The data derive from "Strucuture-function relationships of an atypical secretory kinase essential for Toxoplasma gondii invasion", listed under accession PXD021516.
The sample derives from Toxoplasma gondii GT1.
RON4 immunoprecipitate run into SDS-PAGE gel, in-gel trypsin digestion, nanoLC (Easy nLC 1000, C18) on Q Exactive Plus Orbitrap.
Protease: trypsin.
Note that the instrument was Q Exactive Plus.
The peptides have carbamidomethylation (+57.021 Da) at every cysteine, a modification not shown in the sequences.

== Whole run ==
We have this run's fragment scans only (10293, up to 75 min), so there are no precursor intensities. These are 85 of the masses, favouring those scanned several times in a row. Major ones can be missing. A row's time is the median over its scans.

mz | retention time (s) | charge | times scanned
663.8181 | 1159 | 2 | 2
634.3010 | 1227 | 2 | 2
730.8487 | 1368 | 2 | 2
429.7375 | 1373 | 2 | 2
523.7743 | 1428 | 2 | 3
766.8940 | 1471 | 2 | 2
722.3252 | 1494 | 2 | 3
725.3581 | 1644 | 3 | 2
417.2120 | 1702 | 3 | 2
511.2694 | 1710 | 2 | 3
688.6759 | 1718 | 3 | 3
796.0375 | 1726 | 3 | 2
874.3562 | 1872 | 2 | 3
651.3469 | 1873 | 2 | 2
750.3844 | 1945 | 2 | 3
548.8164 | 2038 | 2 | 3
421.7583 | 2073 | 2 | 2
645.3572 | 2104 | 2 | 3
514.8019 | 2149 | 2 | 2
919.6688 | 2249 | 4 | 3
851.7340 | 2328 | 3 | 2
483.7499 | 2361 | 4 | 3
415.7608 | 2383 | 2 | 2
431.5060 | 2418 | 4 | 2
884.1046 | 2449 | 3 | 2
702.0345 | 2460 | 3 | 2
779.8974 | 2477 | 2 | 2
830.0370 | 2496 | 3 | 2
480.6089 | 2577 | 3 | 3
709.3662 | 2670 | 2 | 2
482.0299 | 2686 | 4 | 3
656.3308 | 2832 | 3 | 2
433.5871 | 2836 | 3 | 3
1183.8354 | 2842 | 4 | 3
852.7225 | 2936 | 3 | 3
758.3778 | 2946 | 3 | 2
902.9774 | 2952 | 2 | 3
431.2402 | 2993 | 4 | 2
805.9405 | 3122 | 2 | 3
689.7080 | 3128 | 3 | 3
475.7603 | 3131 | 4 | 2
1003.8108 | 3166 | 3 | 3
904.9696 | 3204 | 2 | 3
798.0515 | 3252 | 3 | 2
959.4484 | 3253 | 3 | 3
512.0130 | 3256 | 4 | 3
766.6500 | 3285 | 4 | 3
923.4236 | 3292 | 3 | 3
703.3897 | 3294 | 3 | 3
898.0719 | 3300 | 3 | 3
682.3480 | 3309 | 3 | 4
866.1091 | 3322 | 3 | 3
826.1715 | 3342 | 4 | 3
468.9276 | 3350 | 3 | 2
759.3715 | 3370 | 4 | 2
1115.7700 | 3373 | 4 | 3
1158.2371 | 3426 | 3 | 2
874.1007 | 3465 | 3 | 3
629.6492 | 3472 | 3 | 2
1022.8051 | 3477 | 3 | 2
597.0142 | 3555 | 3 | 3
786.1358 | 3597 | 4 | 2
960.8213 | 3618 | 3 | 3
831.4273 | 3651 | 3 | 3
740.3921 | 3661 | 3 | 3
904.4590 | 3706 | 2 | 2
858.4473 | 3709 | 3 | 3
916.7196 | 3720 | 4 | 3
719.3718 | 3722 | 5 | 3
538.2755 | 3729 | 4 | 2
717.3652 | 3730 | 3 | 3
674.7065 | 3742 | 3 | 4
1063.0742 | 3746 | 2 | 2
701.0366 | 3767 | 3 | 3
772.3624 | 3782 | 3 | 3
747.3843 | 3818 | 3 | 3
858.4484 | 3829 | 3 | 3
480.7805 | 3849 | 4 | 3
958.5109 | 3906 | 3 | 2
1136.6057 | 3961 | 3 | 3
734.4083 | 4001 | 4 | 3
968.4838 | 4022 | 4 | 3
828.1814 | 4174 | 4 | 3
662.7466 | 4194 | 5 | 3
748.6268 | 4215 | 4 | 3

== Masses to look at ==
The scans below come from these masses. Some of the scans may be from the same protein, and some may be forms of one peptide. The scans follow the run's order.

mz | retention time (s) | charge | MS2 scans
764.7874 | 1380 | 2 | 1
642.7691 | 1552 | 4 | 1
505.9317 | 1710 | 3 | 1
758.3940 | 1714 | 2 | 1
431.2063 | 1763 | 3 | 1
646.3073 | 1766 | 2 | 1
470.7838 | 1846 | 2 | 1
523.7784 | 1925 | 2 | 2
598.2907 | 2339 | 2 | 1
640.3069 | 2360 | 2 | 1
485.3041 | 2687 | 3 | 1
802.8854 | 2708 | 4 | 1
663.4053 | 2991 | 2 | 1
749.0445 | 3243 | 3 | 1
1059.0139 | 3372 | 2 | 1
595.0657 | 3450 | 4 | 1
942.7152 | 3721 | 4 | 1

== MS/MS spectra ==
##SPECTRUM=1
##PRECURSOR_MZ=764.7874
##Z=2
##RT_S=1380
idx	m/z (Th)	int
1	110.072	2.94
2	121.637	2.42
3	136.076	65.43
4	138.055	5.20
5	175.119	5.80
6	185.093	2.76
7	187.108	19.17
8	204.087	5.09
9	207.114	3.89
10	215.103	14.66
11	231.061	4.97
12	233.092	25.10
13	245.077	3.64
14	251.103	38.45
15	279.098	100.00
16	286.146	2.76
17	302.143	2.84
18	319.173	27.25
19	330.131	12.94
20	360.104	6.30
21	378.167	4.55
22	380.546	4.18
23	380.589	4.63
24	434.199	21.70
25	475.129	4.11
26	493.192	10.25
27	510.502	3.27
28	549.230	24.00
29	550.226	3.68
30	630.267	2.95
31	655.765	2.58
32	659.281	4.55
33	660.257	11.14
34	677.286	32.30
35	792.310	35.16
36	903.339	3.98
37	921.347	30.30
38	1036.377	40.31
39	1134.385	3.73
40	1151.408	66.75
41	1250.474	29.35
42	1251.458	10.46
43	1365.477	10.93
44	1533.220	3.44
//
Call: YDVDDEDQDDSGR, probability 0.99
From: Prolyl endopeptidase (TGGT1_286120, S7W343)
Peak annotations: {"136.076": "imm Y", "175.119": "y1", "187.108": "int. DV-28", "215.103": "int. DV", "231.061": "int. DD", "245.077": "int. DE", "251.103": "a2", "279.098": "b2", "302.143": "y3-17", "319.173": "y3", "330.131": "int. DVD", "360.104": "int. DDE", "378.167": "b3", "434.199": "y4", "475.129": "int. DDED", "493.192": "b4", "549.230": "y5", "659.281": "y6-18", "660.257": "y6-17", "677.286": "y6", "792.310": "y7", "903.339": "y8-18", "921.347": "y8", "1036.377": "y9", "1134.385": "y10-17", "1151.408": "y10", "1250.474": "y11"}

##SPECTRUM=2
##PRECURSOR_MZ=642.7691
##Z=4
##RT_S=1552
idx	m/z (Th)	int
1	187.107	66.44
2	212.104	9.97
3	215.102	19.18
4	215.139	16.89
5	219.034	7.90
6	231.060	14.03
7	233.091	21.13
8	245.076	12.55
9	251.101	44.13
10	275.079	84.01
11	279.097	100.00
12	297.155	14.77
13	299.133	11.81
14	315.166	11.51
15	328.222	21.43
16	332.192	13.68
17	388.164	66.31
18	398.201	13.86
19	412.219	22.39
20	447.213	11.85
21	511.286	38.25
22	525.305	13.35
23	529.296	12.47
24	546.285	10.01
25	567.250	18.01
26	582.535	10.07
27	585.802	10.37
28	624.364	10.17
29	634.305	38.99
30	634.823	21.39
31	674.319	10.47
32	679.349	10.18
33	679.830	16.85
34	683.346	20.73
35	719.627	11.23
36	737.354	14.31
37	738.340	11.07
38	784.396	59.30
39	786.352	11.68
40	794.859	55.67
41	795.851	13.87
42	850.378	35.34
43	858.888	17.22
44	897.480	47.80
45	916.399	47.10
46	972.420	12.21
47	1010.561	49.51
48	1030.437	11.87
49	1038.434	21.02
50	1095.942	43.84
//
Call: YDVDDEDQDDSGRANAQHDFQK, probability 0.90
From: Prolyl endopeptidase (TGGT1_286120, S7W343)
Peak annotations: {"251.101": "a2", "279.097": "b2", "674.319": "y5", "679.830": "y12^2", "737.354": "y13^2", "786.352": "y14-17^2", "794.859": "y14^2", "850.378": "y15-17^2", "858.888": "y15^2", "916.399": "y16^2", "972.420": "y17-17^2", "1038.434": "y18^2", "1095.942": "y19^2"}

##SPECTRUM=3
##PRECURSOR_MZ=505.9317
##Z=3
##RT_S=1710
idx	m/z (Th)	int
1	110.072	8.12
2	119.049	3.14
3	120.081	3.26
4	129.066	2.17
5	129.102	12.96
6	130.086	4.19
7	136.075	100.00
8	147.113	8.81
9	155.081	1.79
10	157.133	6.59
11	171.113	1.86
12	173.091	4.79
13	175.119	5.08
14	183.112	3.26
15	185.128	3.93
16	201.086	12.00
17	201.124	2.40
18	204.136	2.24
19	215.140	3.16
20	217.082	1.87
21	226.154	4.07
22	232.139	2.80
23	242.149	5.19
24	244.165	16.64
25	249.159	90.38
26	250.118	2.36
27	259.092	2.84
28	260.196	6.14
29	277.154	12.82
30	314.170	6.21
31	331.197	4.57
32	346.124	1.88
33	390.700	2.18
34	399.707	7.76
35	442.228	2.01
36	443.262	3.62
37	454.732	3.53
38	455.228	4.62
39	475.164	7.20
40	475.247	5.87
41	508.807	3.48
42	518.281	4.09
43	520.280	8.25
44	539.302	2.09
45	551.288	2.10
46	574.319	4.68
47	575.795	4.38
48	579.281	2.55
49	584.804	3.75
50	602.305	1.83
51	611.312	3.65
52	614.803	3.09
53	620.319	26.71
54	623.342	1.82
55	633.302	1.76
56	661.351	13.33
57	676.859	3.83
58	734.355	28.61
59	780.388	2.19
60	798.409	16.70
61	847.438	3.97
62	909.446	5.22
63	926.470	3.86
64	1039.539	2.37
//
Call: YIAELQHSVGSSPK, probability 0.99
From: Prolyl endopeptidase (TGGT1_286120, S7W343)
Peak annotations: {"110.072": "imm H", "129.102": "y1-18", "130.086": "y1-17", "136.075": "imm Y", "147.113": "y1", "157.133": "int. IA-28", "173.091": "int. AE-28", "185.128": "int. IA", "201.086": "int. AE", "226.154": "y2-18", "242.149": "int. LQ", "244.165": "y2", "249.159": "a2", "277.154": "b2", "314.170": "y3-17", "331.197": "y3", "390.700": "y8-18^2", "399.707": "y8^2", "442.228": "int. AELQ", "454.732": "y9-18^2", "455.228": "y9-17^2", "475.247": "y5", "520.280": "y10^2", "574.319": "y6", "575.795": "y11-18^2", "584.804": "y11^2", "611.312": "y12-18^2", "620.319": "y12^2", "661.351": "y7", "676.859": "y13^2", "798.409": "y8", "909.446": "y9-17", "926.470": "y9"}

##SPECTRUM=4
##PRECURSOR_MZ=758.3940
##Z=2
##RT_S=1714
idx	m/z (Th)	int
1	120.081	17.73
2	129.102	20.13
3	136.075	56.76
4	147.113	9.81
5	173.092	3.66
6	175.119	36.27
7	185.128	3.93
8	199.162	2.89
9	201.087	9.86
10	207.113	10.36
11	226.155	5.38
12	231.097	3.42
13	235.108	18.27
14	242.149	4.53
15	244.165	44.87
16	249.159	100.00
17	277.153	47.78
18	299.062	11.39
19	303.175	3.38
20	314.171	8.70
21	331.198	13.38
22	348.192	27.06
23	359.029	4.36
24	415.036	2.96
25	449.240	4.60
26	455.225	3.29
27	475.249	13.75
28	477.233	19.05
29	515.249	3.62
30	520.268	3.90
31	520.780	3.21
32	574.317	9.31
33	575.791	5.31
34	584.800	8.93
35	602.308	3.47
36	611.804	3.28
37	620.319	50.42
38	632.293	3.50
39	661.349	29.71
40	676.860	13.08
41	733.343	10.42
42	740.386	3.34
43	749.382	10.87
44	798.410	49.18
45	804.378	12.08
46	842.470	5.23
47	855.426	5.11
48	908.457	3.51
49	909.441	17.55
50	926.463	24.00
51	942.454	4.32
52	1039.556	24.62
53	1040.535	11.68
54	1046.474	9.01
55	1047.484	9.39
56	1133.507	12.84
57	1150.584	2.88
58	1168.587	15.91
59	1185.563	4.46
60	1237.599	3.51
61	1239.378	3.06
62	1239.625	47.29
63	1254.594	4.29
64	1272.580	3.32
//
The same neutral mass as scan 3, at another charge and at about the same time. The peaks in common include that scan's y5, y6, y7, y8, y9, y11^2, y12^2 and y13^2.
Call: YIAELQHSVGSSPK, probability 0.99
From: Prolyl endopeptidase (TGGT1_286120, S7W343)
Peak annotations: {"129.102": "y1-18", "136.075": "imm Y", "147.113": "y1", "173.092": "int. AE-28", "185.128": "int. IA", "201.087": "int. AE", "226.155": "y2-18", "242.149": "int. LQ", "244.165": "y2", "249.159": "a2", "277.153": "b2", "314.171": "y3-17", "331.198": "y3", "348.192": "b3", "449.240": "a4", "455.225": "y9-17^2", "475.249": "y5", "477.233": "b4", "574.317": "y6", "575.791": "y11-18^2", "584.800": "y11^2", "611.804": "y12-17^2", "620.319": "y12^2", "661.349": "y7", "676.860": "y13^2", "749.382": "p-18^2", "798.410": "y8", "855.426": "b7", "908.457": "y9-18", "909.441": "y9-17", "926.463": "y9", "942.454": "b8", "1039.556": "y10", "1150.584": "y11-18", "1168.587": "y11", "1239.625": "y12", "1254.594": "b12-18"}
Another precursor seems to contribute: YAFSGGQATEAEQR, charge 2, m/z 757.85; its peaks: y1 175.119, b2 235.108, y2 303.175, y5 632.293, y6 733.343, y7 804.378, y11 1133.507

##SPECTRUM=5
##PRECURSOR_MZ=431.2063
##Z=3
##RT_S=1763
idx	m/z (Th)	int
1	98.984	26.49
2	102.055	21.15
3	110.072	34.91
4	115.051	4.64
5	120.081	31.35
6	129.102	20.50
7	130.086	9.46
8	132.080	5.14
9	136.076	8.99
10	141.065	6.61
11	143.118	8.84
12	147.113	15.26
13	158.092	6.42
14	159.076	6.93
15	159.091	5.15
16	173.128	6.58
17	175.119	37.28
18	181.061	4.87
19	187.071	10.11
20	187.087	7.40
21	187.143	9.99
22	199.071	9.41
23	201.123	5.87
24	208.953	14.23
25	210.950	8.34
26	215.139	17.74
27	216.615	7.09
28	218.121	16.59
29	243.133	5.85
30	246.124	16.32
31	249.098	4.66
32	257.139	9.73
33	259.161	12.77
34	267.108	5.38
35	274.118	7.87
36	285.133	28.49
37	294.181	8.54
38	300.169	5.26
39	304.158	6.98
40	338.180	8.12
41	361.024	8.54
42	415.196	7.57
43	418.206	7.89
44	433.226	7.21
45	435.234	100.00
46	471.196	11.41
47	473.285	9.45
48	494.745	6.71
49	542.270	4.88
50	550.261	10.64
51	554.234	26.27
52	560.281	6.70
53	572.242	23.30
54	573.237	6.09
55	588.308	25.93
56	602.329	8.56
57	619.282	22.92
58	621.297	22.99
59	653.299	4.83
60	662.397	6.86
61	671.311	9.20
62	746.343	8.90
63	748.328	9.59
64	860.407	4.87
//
Call: HFGETVADPYR, probability 0.99
From: Prolyl endopeptidase (TGGT1_286120, S7W343)
Peak annotations: {"102.055": "imm E", "110.072": "imm H", "120.081": "imm F", "136.076": "imm Y", "158.092": "y1-17", "159.076": "int. GE-28", "173.128": "int. TV-28", "175.119": "y1", "187.071": "int. GE", "201.123": "int. TV", "218.121": "y3^2", "257.139": "a2", "285.133": "b2", "338.180": "y2", "418.206": "y3-17", "435.234": "y3", "471.196": "b4", "550.261": "y4", "554.234": "b5-18", "572.242": "b5", "621.297": "y5", "653.299": "b6-18", "671.311": "b6"}

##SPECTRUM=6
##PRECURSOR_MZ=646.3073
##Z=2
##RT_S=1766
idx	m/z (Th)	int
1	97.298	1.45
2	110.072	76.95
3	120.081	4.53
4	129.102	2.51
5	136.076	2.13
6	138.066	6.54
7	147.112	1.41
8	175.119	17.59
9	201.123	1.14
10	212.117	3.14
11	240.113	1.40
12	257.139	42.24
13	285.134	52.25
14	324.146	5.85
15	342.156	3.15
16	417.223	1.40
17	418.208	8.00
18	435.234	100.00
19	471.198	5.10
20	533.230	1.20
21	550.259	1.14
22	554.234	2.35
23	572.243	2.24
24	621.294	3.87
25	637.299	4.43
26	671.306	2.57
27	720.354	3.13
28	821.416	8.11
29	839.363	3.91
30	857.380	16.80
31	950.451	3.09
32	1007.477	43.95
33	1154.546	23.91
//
The same neutral mass as scan 5, in a different charge state and at about the same time. Shared peaks include that scan's b2, b4, b5, b6, y1, y3, y4 and y5.
Call: HFGETVADPYR, probability 0.99
From: Prolyl endopeptidase (TGGT1_286120, S7W343)
Peak annotations: {"110.072": "imm H", "120.081": "imm F", "136.076": "imm Y", "175.119": "y1", "201.123": "int. TV", "257.139": "a2", "285.134": "b2", "324.146": "b3-18", "342.156": "b3", "417.223": "y3-18", "418.208": "y3-17", "435.234": "y3", "471.198": "b4", "533.230": "y4-17", "550.259": "y4", "554.234": "b5-18", "572.243": "b5", "621.294": "y5", "637.299": "p-18^2", "671.306": "b6", "821.416": "y7", "839.363": "b8-18", "857.380": "b8", "950.451": "y8", "1007.477": "y9", "1154.546": "y10"}

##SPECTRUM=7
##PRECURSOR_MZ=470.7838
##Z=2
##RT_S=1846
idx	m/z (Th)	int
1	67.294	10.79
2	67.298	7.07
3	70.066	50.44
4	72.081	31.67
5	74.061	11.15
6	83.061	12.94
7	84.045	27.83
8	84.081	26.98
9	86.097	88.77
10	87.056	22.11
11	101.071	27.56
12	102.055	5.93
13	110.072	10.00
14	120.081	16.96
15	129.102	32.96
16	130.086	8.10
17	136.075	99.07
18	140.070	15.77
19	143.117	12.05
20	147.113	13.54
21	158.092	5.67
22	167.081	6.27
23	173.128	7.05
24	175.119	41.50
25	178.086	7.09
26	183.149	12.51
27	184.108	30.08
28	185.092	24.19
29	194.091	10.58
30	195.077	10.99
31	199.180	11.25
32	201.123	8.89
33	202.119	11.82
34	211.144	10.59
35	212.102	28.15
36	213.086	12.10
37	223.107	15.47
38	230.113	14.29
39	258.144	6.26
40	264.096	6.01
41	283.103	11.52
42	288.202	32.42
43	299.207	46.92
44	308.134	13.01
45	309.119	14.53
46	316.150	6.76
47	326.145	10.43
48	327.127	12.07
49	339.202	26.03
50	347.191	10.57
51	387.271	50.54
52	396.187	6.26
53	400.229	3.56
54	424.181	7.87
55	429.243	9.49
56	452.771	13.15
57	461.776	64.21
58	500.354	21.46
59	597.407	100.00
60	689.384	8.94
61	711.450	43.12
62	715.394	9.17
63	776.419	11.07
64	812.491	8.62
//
Call: QTNPLVIR, probability 0.99
From: Prolyl endopeptidase (TGGT1_286120, S7W343)
Peak annotations: {"70.066": "imm P", "72.081": "imm V", "74.061": "imm T", "84.045": "imm Q-17", "86.097": "imm L/I", "87.056": "imm N", "101.071": "a1", "158.092": "y1-17", "175.119": "y1", "183.149": "int. PL-28", "202.119": "a2", "211.144": "int. PL", "212.102": "b2-18", "213.086": "b2-17", "230.113": "b2", "288.202": "y2", "299.207": "y5^2", "326.145": "b3-18", "327.127": "b3-17", "387.271": "y3", "424.181": "b4-17", "461.776": "p-18^2", "500.354": "y4", "597.407": "y5", "711.450": "y6", "812.491": "y7"}

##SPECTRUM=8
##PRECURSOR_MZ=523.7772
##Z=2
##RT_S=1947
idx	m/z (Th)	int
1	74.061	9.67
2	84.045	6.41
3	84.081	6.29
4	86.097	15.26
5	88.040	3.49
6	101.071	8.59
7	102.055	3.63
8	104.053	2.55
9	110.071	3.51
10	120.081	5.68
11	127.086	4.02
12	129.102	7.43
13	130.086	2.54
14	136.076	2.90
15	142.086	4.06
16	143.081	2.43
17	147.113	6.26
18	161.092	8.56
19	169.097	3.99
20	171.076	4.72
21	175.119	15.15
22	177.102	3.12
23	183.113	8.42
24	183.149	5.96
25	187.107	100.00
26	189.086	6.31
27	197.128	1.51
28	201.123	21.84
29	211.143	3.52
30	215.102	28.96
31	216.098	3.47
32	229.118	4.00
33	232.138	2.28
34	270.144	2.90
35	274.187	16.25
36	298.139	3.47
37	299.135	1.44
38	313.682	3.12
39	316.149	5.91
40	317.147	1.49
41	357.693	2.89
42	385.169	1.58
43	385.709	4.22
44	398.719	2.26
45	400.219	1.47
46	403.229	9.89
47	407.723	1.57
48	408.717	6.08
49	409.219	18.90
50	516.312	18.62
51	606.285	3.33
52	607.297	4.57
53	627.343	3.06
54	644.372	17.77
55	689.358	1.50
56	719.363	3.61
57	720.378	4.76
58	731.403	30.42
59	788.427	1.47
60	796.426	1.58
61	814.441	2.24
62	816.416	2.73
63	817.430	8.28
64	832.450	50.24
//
Call: DVTSQLEVR, probability 0.99
From: Prolyl endopeptidase (TGGT1_286120, S7W343)
Peak annotations: {"74.061": "imm T", "84.045": "imm E-18", "86.097": "imm L/I", "88.040": "a1", "101.071": "imm Q", "102.055": "imm E", "161.092": "int. TS-28", "171.076": "int. TS-18", "175.119": "y1", "183.113": "int. VT-18", "187.107": "a2", "189.086": "int. TS", "201.123": "int. VT", "215.102": "b2", "216.098": "int. SQ", "229.118": "int. EV", "274.187": "y2", "298.139": "b3-18", "299.135": "int. TSQ-18", "313.682": "y5-18^2", "316.149": "b3", "317.147": "int. TSQ", "357.693": "y6-17^2", "385.169": "b4-18", "403.229": "y3", "407.723": "y7-18^2", "516.312": "y4", "627.343": "y5-17", "644.372": "y5", "731.403": "y6", "814.441": "y7-18", "832.450": "y7"}

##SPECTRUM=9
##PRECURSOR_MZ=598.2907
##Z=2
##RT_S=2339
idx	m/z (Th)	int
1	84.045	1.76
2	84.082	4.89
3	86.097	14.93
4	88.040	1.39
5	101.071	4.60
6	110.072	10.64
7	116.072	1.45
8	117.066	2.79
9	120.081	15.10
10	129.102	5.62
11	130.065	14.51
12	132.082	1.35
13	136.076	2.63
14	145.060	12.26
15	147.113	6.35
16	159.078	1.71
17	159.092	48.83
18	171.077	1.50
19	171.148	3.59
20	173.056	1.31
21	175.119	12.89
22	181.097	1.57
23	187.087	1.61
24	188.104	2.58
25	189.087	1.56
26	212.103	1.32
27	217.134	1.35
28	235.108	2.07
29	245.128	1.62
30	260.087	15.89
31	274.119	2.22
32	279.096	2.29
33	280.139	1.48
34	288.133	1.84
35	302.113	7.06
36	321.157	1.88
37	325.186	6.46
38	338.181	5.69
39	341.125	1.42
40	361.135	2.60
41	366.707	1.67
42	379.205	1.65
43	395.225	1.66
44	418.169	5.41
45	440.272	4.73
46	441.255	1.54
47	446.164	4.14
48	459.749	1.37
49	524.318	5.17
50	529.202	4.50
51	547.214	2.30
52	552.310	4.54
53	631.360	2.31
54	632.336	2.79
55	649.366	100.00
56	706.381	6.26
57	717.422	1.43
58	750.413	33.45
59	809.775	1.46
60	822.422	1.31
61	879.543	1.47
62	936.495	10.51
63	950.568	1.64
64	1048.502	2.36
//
Call: SGDWTPTLYR, probability 0.99
From: Prolyl endopeptidase (TGGT1_286120, S7W343)
Peak annotations: {"86.097": "imm L/I", "88.040": "imm D", "117.066": "a2", "136.076": "imm Y", "145.060": "b2", "159.092": "imm W", "173.056": "int. GD", "175.119": "y1", "260.087": "b3", "274.119": "int. DW-28", "288.133": "int. WT", "302.113": "int. DW", "321.157": "y2-17", "325.186": "y5^2", "338.181": "y2", "366.707": "y6-18^2", "418.169": "a4", "446.164": "b4", "459.749": "y7-18^2", "529.202": "b5-18", "547.214": "b5", "552.310": "y4", "631.360": "y5-18", "632.336": "y5-17", "649.366": "y5", "750.413": "y6", "936.495": "y7"}

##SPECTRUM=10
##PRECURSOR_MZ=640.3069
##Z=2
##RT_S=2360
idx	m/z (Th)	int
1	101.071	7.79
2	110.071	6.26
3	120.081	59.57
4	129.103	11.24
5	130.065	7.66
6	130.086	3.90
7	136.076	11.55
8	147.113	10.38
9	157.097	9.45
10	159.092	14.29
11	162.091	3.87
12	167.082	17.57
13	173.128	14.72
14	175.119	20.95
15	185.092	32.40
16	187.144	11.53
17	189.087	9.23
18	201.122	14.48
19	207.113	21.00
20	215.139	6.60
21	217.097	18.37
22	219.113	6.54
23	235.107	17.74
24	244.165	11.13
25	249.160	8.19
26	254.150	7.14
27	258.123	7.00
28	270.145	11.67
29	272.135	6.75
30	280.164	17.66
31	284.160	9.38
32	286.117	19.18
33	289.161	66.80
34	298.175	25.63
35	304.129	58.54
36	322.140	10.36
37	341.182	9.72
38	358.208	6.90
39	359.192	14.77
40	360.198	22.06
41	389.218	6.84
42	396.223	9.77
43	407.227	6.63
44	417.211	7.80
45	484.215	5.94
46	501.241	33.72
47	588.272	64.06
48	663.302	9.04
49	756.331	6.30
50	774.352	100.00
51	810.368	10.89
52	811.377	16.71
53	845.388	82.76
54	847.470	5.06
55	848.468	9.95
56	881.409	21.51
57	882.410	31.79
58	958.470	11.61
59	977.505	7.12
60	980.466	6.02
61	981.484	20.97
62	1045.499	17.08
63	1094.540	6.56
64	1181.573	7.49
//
Call: FSSLAWSPDNR, probability 0.99
From: Prolyl endopeptidase (TGGT1_286120, S7W343)
Peak annotations: {"120.081": "imm F", "157.097": "int. SP-28", "159.092": "imm W", "167.082": "int. SP-18", "173.128": "int. SL-28", "175.119": "y1", "185.092": "int. SP", "201.122": "int. SL", "207.113": "a2", "217.097": "b2-18", "235.107": "b2", "258.123": "int. AW", "272.135": "y2-17", "289.161": "y2", "304.129": "b3-18", "322.140": "b3", "359.192": "int. SSLA", "417.211": "b4-18", "484.215": "y4-17", "501.241": "y4", "588.272": "y5", "774.352": "y6", "845.388": "y7", "958.470": "y8", "1045.499": "y9"}

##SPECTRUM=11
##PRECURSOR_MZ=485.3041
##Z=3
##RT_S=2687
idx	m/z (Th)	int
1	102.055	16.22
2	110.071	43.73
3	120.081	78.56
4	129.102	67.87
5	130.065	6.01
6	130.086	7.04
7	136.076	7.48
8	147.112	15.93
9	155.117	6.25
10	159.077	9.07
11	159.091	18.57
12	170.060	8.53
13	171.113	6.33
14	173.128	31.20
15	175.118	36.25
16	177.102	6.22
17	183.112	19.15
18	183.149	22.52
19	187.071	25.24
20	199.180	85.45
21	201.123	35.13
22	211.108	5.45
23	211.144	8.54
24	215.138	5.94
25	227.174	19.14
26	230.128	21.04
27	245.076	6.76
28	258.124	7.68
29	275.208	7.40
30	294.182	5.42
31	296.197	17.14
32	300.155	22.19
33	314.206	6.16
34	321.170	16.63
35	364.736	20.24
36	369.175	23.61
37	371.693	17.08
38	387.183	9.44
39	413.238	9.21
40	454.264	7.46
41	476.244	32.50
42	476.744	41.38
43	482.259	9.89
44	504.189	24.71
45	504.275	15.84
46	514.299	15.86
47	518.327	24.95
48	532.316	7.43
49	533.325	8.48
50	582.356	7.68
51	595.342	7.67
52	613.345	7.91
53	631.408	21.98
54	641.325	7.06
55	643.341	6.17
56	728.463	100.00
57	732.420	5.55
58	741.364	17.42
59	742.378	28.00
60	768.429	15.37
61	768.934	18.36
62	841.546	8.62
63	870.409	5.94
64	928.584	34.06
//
Call: LLGEISLPLGSVKK, probability 0.99
From: Prolyl endopeptidase (TGGT1_286120, S7W343)
Peak annotations: {"102.055": "imm E", "129.102": "y1-18", "130.086": "y1-17", "147.112": "y1", "199.180": "a2", "227.174": "b2", "275.208": "y2", "296.197": "int. ISL-18", "300.155": "int. LGE", "314.206": "int. ISL", "364.736": "y7^2", "387.183": "int. GEIS", "413.238": "b4", "454.264": "int. PLGSV", "518.327": "y5", "582.356": "int. PLGSVK", "595.342": "b6-18", "631.408": "y6", "728.463": "y7", "841.546": "y8", "928.584": "y9"}

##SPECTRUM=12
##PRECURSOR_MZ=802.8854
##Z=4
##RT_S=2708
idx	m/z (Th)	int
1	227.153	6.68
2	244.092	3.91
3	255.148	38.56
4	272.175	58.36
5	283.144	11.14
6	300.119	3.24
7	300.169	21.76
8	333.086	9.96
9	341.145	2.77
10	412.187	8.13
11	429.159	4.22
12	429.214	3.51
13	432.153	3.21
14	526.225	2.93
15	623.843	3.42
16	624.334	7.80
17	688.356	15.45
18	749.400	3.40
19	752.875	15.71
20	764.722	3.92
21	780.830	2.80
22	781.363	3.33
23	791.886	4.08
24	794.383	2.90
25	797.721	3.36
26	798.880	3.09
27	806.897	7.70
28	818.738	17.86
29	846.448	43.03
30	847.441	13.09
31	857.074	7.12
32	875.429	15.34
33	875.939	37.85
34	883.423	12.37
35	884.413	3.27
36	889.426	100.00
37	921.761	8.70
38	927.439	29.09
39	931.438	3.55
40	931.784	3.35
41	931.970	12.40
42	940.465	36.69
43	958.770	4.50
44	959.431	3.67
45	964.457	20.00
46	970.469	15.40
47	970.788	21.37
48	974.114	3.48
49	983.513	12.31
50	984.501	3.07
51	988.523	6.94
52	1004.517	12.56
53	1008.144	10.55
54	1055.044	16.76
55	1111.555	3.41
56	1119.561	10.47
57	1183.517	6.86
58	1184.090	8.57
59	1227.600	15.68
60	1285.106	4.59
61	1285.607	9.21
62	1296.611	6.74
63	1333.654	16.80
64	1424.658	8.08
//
Call: WLENPDSEETKEFVEEQNNVSRPLYR, probability 0.99
From: Prolyl endopeptidase (TGGT1_286120, S7W343)
Peak annotations: {"244.092": "int. EN", "272.175": "a2", "300.119": "int. PDS", "300.169": "b2", "341.145": "int. ENP", "429.159": "int. PDSE", "429.214": "b3", "526.225": "b4-17", "623.843": "y10^2", "688.356": "y11^2", "752.875": "y12^2", "818.738": "y20^3", "857.074": "y21^3", "875.939": "y14^2", "889.426": "y22^3", "927.439": "y23^3", "931.970": "y15-17^2", "940.465": "y15^2", "970.469": "y24^3", "1004.517": "y16^2", "1008.144": "y25^3", "1055.044": "y17^2", "1119.561": "y18^2", "1184.090": "y19^2", "1227.600": "y20^2", "1285.106": "y21^2", "1285.607": "y21^2 13C", "1333.654": "y22^2"}

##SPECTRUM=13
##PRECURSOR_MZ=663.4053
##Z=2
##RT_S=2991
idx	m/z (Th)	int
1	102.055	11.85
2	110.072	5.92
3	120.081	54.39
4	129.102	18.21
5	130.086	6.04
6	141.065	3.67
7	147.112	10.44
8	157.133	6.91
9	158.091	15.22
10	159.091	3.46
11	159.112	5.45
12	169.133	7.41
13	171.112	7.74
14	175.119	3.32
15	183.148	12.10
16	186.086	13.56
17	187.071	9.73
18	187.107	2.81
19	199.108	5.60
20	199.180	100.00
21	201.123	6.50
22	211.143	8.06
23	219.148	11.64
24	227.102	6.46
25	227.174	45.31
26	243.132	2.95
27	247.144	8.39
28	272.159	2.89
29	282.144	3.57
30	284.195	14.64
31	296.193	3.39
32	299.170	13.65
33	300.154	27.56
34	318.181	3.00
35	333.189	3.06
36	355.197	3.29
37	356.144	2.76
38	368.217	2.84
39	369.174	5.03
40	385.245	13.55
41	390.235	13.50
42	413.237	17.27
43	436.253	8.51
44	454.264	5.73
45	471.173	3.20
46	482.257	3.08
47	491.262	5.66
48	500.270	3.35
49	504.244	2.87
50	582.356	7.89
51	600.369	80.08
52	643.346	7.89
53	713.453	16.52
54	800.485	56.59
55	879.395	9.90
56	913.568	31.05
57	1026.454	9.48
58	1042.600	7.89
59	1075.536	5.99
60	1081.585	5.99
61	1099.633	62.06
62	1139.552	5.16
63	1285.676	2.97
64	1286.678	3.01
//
Against scan 11, the neutral mass is about 128.09 Da lighter. Recurring here: that scan's b2, b4 and y1. Moved by the same mass: that scan's y5 to 390.235 (y4 here), y7 to 600.369 (y6 here), y8 to 713.453 (y7 here), y9 to 800.485 (y8 here).
Call: LLGEISLPLGSVK, probability 0.99
From: Prolyl endopeptidase (TGGT1_286120, S7W343)
Peak annotations: {"102.055": "imm E", "129.102": "y1-18", "130.086": "y1-17", "147.112": "y1", "159.112": "int. SV-28", "171.112": "int. LG", "183.148": "int. LP-28", "187.071": "int. GE", "187.107": "int. SV", "199.180": "a2", "201.123": "int. IS", "211.143": "int. LP", "227.174": "b2", "243.132": "int. EI", "282.144": "int. LGE-18", "284.195": "b3", "300.154": "int. LGE", "355.197": "int. PLGS", "385.245": "a4", "390.235": "y4", "413.237": "b4", "454.264": "int. PLGSV", "582.356": "y6-18", "600.369": "y6", "713.453": "y7", "800.485": "y8", "913.568": "y9", "1042.600": "y10", "1099.633": "y11"}

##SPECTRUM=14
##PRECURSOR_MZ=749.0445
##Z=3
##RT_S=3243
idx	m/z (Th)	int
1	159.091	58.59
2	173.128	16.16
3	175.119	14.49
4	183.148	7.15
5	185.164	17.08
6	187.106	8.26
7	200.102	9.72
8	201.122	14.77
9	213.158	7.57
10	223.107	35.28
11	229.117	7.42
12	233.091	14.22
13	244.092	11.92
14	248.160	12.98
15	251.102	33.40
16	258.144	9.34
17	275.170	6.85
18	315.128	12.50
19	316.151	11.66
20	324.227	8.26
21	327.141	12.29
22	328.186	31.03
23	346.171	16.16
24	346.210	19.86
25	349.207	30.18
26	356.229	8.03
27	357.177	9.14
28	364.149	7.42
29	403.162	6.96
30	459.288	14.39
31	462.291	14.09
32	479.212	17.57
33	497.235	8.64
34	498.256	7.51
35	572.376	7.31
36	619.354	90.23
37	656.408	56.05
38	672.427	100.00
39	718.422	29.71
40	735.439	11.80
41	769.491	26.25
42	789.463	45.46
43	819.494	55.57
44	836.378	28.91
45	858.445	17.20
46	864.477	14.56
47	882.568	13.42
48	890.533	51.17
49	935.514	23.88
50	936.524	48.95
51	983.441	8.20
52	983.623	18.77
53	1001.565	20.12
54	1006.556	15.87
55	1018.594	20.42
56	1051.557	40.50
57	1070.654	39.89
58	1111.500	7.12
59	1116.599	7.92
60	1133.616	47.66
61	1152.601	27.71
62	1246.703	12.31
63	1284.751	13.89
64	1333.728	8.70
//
Call: KQVSYDDFQQAAEYLIAQK, probability 0.90
From: Prolyl endopeptidase (TGGT1_286120, S7W343)
Peak annotations: {"258.144": "y2-17", "275.170": "y2", "346.210": "y3", "356.229": "b3", "459.288": "y4", "572.376": "y5", "718.422": "y6-17", "735.439": "y6", "836.378": "b7", "864.477": "y7", "935.514": "y8", "983.441": "b8", "1006.556": "y9", "1111.500": "b9", "1116.599": "y10-18"}
Another precursor seems to contribute: YSLDQAFPLLTTK, charge 2, m/z 748.90; its peaks: y2 248.160, b2 251.102, y3 349.207, y4 462.291, b4 479.212, y6 672.427, y7 819.494, y8 890.533, y9 1018.594, y10 1133.616, y11 1246.703, y12 1333.728

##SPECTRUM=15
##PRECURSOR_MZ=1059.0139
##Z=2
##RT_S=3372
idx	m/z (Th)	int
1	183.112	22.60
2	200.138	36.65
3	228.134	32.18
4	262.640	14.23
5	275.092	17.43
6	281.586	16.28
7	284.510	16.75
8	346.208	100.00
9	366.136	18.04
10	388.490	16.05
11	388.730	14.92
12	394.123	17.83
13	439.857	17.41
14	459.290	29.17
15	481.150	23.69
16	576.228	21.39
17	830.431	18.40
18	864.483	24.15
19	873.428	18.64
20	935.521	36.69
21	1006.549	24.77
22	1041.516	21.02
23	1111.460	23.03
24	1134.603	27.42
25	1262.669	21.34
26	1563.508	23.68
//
Compared with scan 14, the neutral mass is about 128.10 Da lighter. Shared peaks include that scan's y3, y4, y7, y8 and y9. Moved by the same mass: scan 14's b3 to 228.134 (b2 here).
Call: QVSYDDFQQAAEYLIAQK, probability 0.90
From: Prolyl endopeptidase (TGGT1_286120, S7W343)
Peak annotations: {"200.138": "a2", "228.134": "b2", "346.208": "y3", "394.123": "int. YDD", "459.290": "y4", "576.228": "b5-17", "864.483": "y7", "935.521": "y8", "1006.549": "y9", "1111.460": "b9", "1134.603": "y10", "1262.669": "y11"}

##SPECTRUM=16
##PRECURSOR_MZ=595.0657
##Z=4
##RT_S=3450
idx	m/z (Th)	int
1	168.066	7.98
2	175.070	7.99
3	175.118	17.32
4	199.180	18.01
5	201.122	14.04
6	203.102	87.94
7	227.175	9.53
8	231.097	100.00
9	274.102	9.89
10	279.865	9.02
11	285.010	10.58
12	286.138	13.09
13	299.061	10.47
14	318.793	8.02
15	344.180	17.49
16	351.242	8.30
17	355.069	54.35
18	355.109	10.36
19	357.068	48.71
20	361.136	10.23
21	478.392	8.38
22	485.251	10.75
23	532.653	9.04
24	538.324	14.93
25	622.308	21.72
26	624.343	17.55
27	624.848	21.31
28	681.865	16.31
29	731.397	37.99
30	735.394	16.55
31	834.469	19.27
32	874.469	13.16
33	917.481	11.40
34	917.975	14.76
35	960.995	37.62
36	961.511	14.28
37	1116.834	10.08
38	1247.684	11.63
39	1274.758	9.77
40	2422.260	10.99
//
Call: TELLSSADVVDGDKLVLHYFR, probability 0.99
From: Prolyl endopeptidase (TGGT1_286120, S7W343)
Peak annotations: {"175.070": "int. SS", "175.118": "y1", "199.180": "int. LL-28", "201.122": "int. LS", "203.102": "a2", "227.175": "int. LL", "231.097": "b2", "274.102": "int. SAD", "286.138": "int. ADV", "344.180": "b3", "361.136": "int. SSAD", "485.251": "y3", "538.324": "y8^2", "622.308": "y4", "624.343": "y10^2", "624.848": "y10^2 13C", "681.865": "y11^2", "731.397": "y12^2", "735.394": "y5", "834.469": "y6", "917.481": "y16^2", "917.975": "y16^2 13C", "960.995": "y17^2", "1247.684": "y10"}

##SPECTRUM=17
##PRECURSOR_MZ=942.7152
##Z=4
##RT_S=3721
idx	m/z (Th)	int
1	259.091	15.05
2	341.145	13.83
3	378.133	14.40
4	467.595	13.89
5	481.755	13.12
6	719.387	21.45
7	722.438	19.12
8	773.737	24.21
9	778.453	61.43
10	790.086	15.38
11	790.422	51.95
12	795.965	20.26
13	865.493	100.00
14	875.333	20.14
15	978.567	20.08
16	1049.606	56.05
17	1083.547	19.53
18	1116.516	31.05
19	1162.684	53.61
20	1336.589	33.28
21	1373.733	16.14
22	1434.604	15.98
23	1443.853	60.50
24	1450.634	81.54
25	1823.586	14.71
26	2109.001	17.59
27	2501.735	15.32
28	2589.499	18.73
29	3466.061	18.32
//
Call: FTIGHAWTSDYGNPENEEEFPAILAISPLHNIGK, probability 0.90
From: Prolyl endopeptidase (TGGT1_286120, S7W343)
Peak annotations: {"259.091": "int. EE", "341.145": "int. NPE", "722.438": "y14^2", "778.453": "y7", "795.965": "y15^2", "865.493": "y8", "978.567": "y9", "1049.606": "y10", "1116.516": "b10", "1162.684": "y11", "1336.589": "b12", "1443.853": "y14", "1450.634": "b13"}

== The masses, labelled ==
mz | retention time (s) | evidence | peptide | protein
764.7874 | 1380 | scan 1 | YDVDDEDQDDSGR | Prolyl endopeptidase (S7W343)
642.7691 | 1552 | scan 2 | YDVDDEDQDDSGRANAQHDFQK | Prolyl endopeptidase (S7W343)
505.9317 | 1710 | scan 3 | YIAELQHSVGSSPK | Prolyl endopeptidase (S7W343)
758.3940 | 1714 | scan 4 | YIAELQHSVGSSPK | Prolyl endopeptidase (S7W343)
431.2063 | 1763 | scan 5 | HFGETVADPYR | Prolyl endopeptidase (S7W343)
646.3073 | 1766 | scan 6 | HFGETVADPYR | Prolyl endopeptidase (S7W343)
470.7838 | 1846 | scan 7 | QTNPLVIR | Prolyl endopeptidase (S7W343)
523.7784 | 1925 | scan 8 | DVTSQLEVR | Prolyl endopeptidase (S7W343)
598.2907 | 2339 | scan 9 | SGDWTPTLYR | Prolyl endopeptidase (S7W343)
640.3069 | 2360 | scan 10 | FSSLAWSPDNR | Prolyl endopeptidase (S7W343)
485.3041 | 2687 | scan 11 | LLGEISLPLGSVKK | Prolyl endopeptidase (S7W343)
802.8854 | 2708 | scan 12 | WLENPDSEETKEFVEEQNNVSRPLYR | Prolyl endopeptidase (S7W343)
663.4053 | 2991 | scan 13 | LLGEISLPLGSVK | Prolyl endopeptidase (S7W343)
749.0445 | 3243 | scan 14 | KQVSYDDFQQAAEYLIAQK | Prolyl endopeptidase (S7W343)
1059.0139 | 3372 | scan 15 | QVSYDDFQQAAEYLIAQK | Prolyl endopeptidase (S7W343)
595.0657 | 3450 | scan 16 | TELLSSADVVDGDKLVLHYFR | Prolyl endopeptidase (S7W343)
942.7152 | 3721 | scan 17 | FTIGHAWTSDYGNPENEEEFPAILAISPLHNIGK | Prolyl endopeptidase (S7W343)

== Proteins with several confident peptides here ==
- Scans 1, 2, 3, 4, 5, 6, 7, 8, 9, 10, 11, 12, 13, 14, 15, 16 and 17: 15 peptides of Prolyl endopeptidase (TGGT1_286120, S7W343). These scans cover residues 120-156, 274-284, 291-312, 443-472, 479-492, 526-535, 635-653, 701-734 and 766-787 of its 825 residues.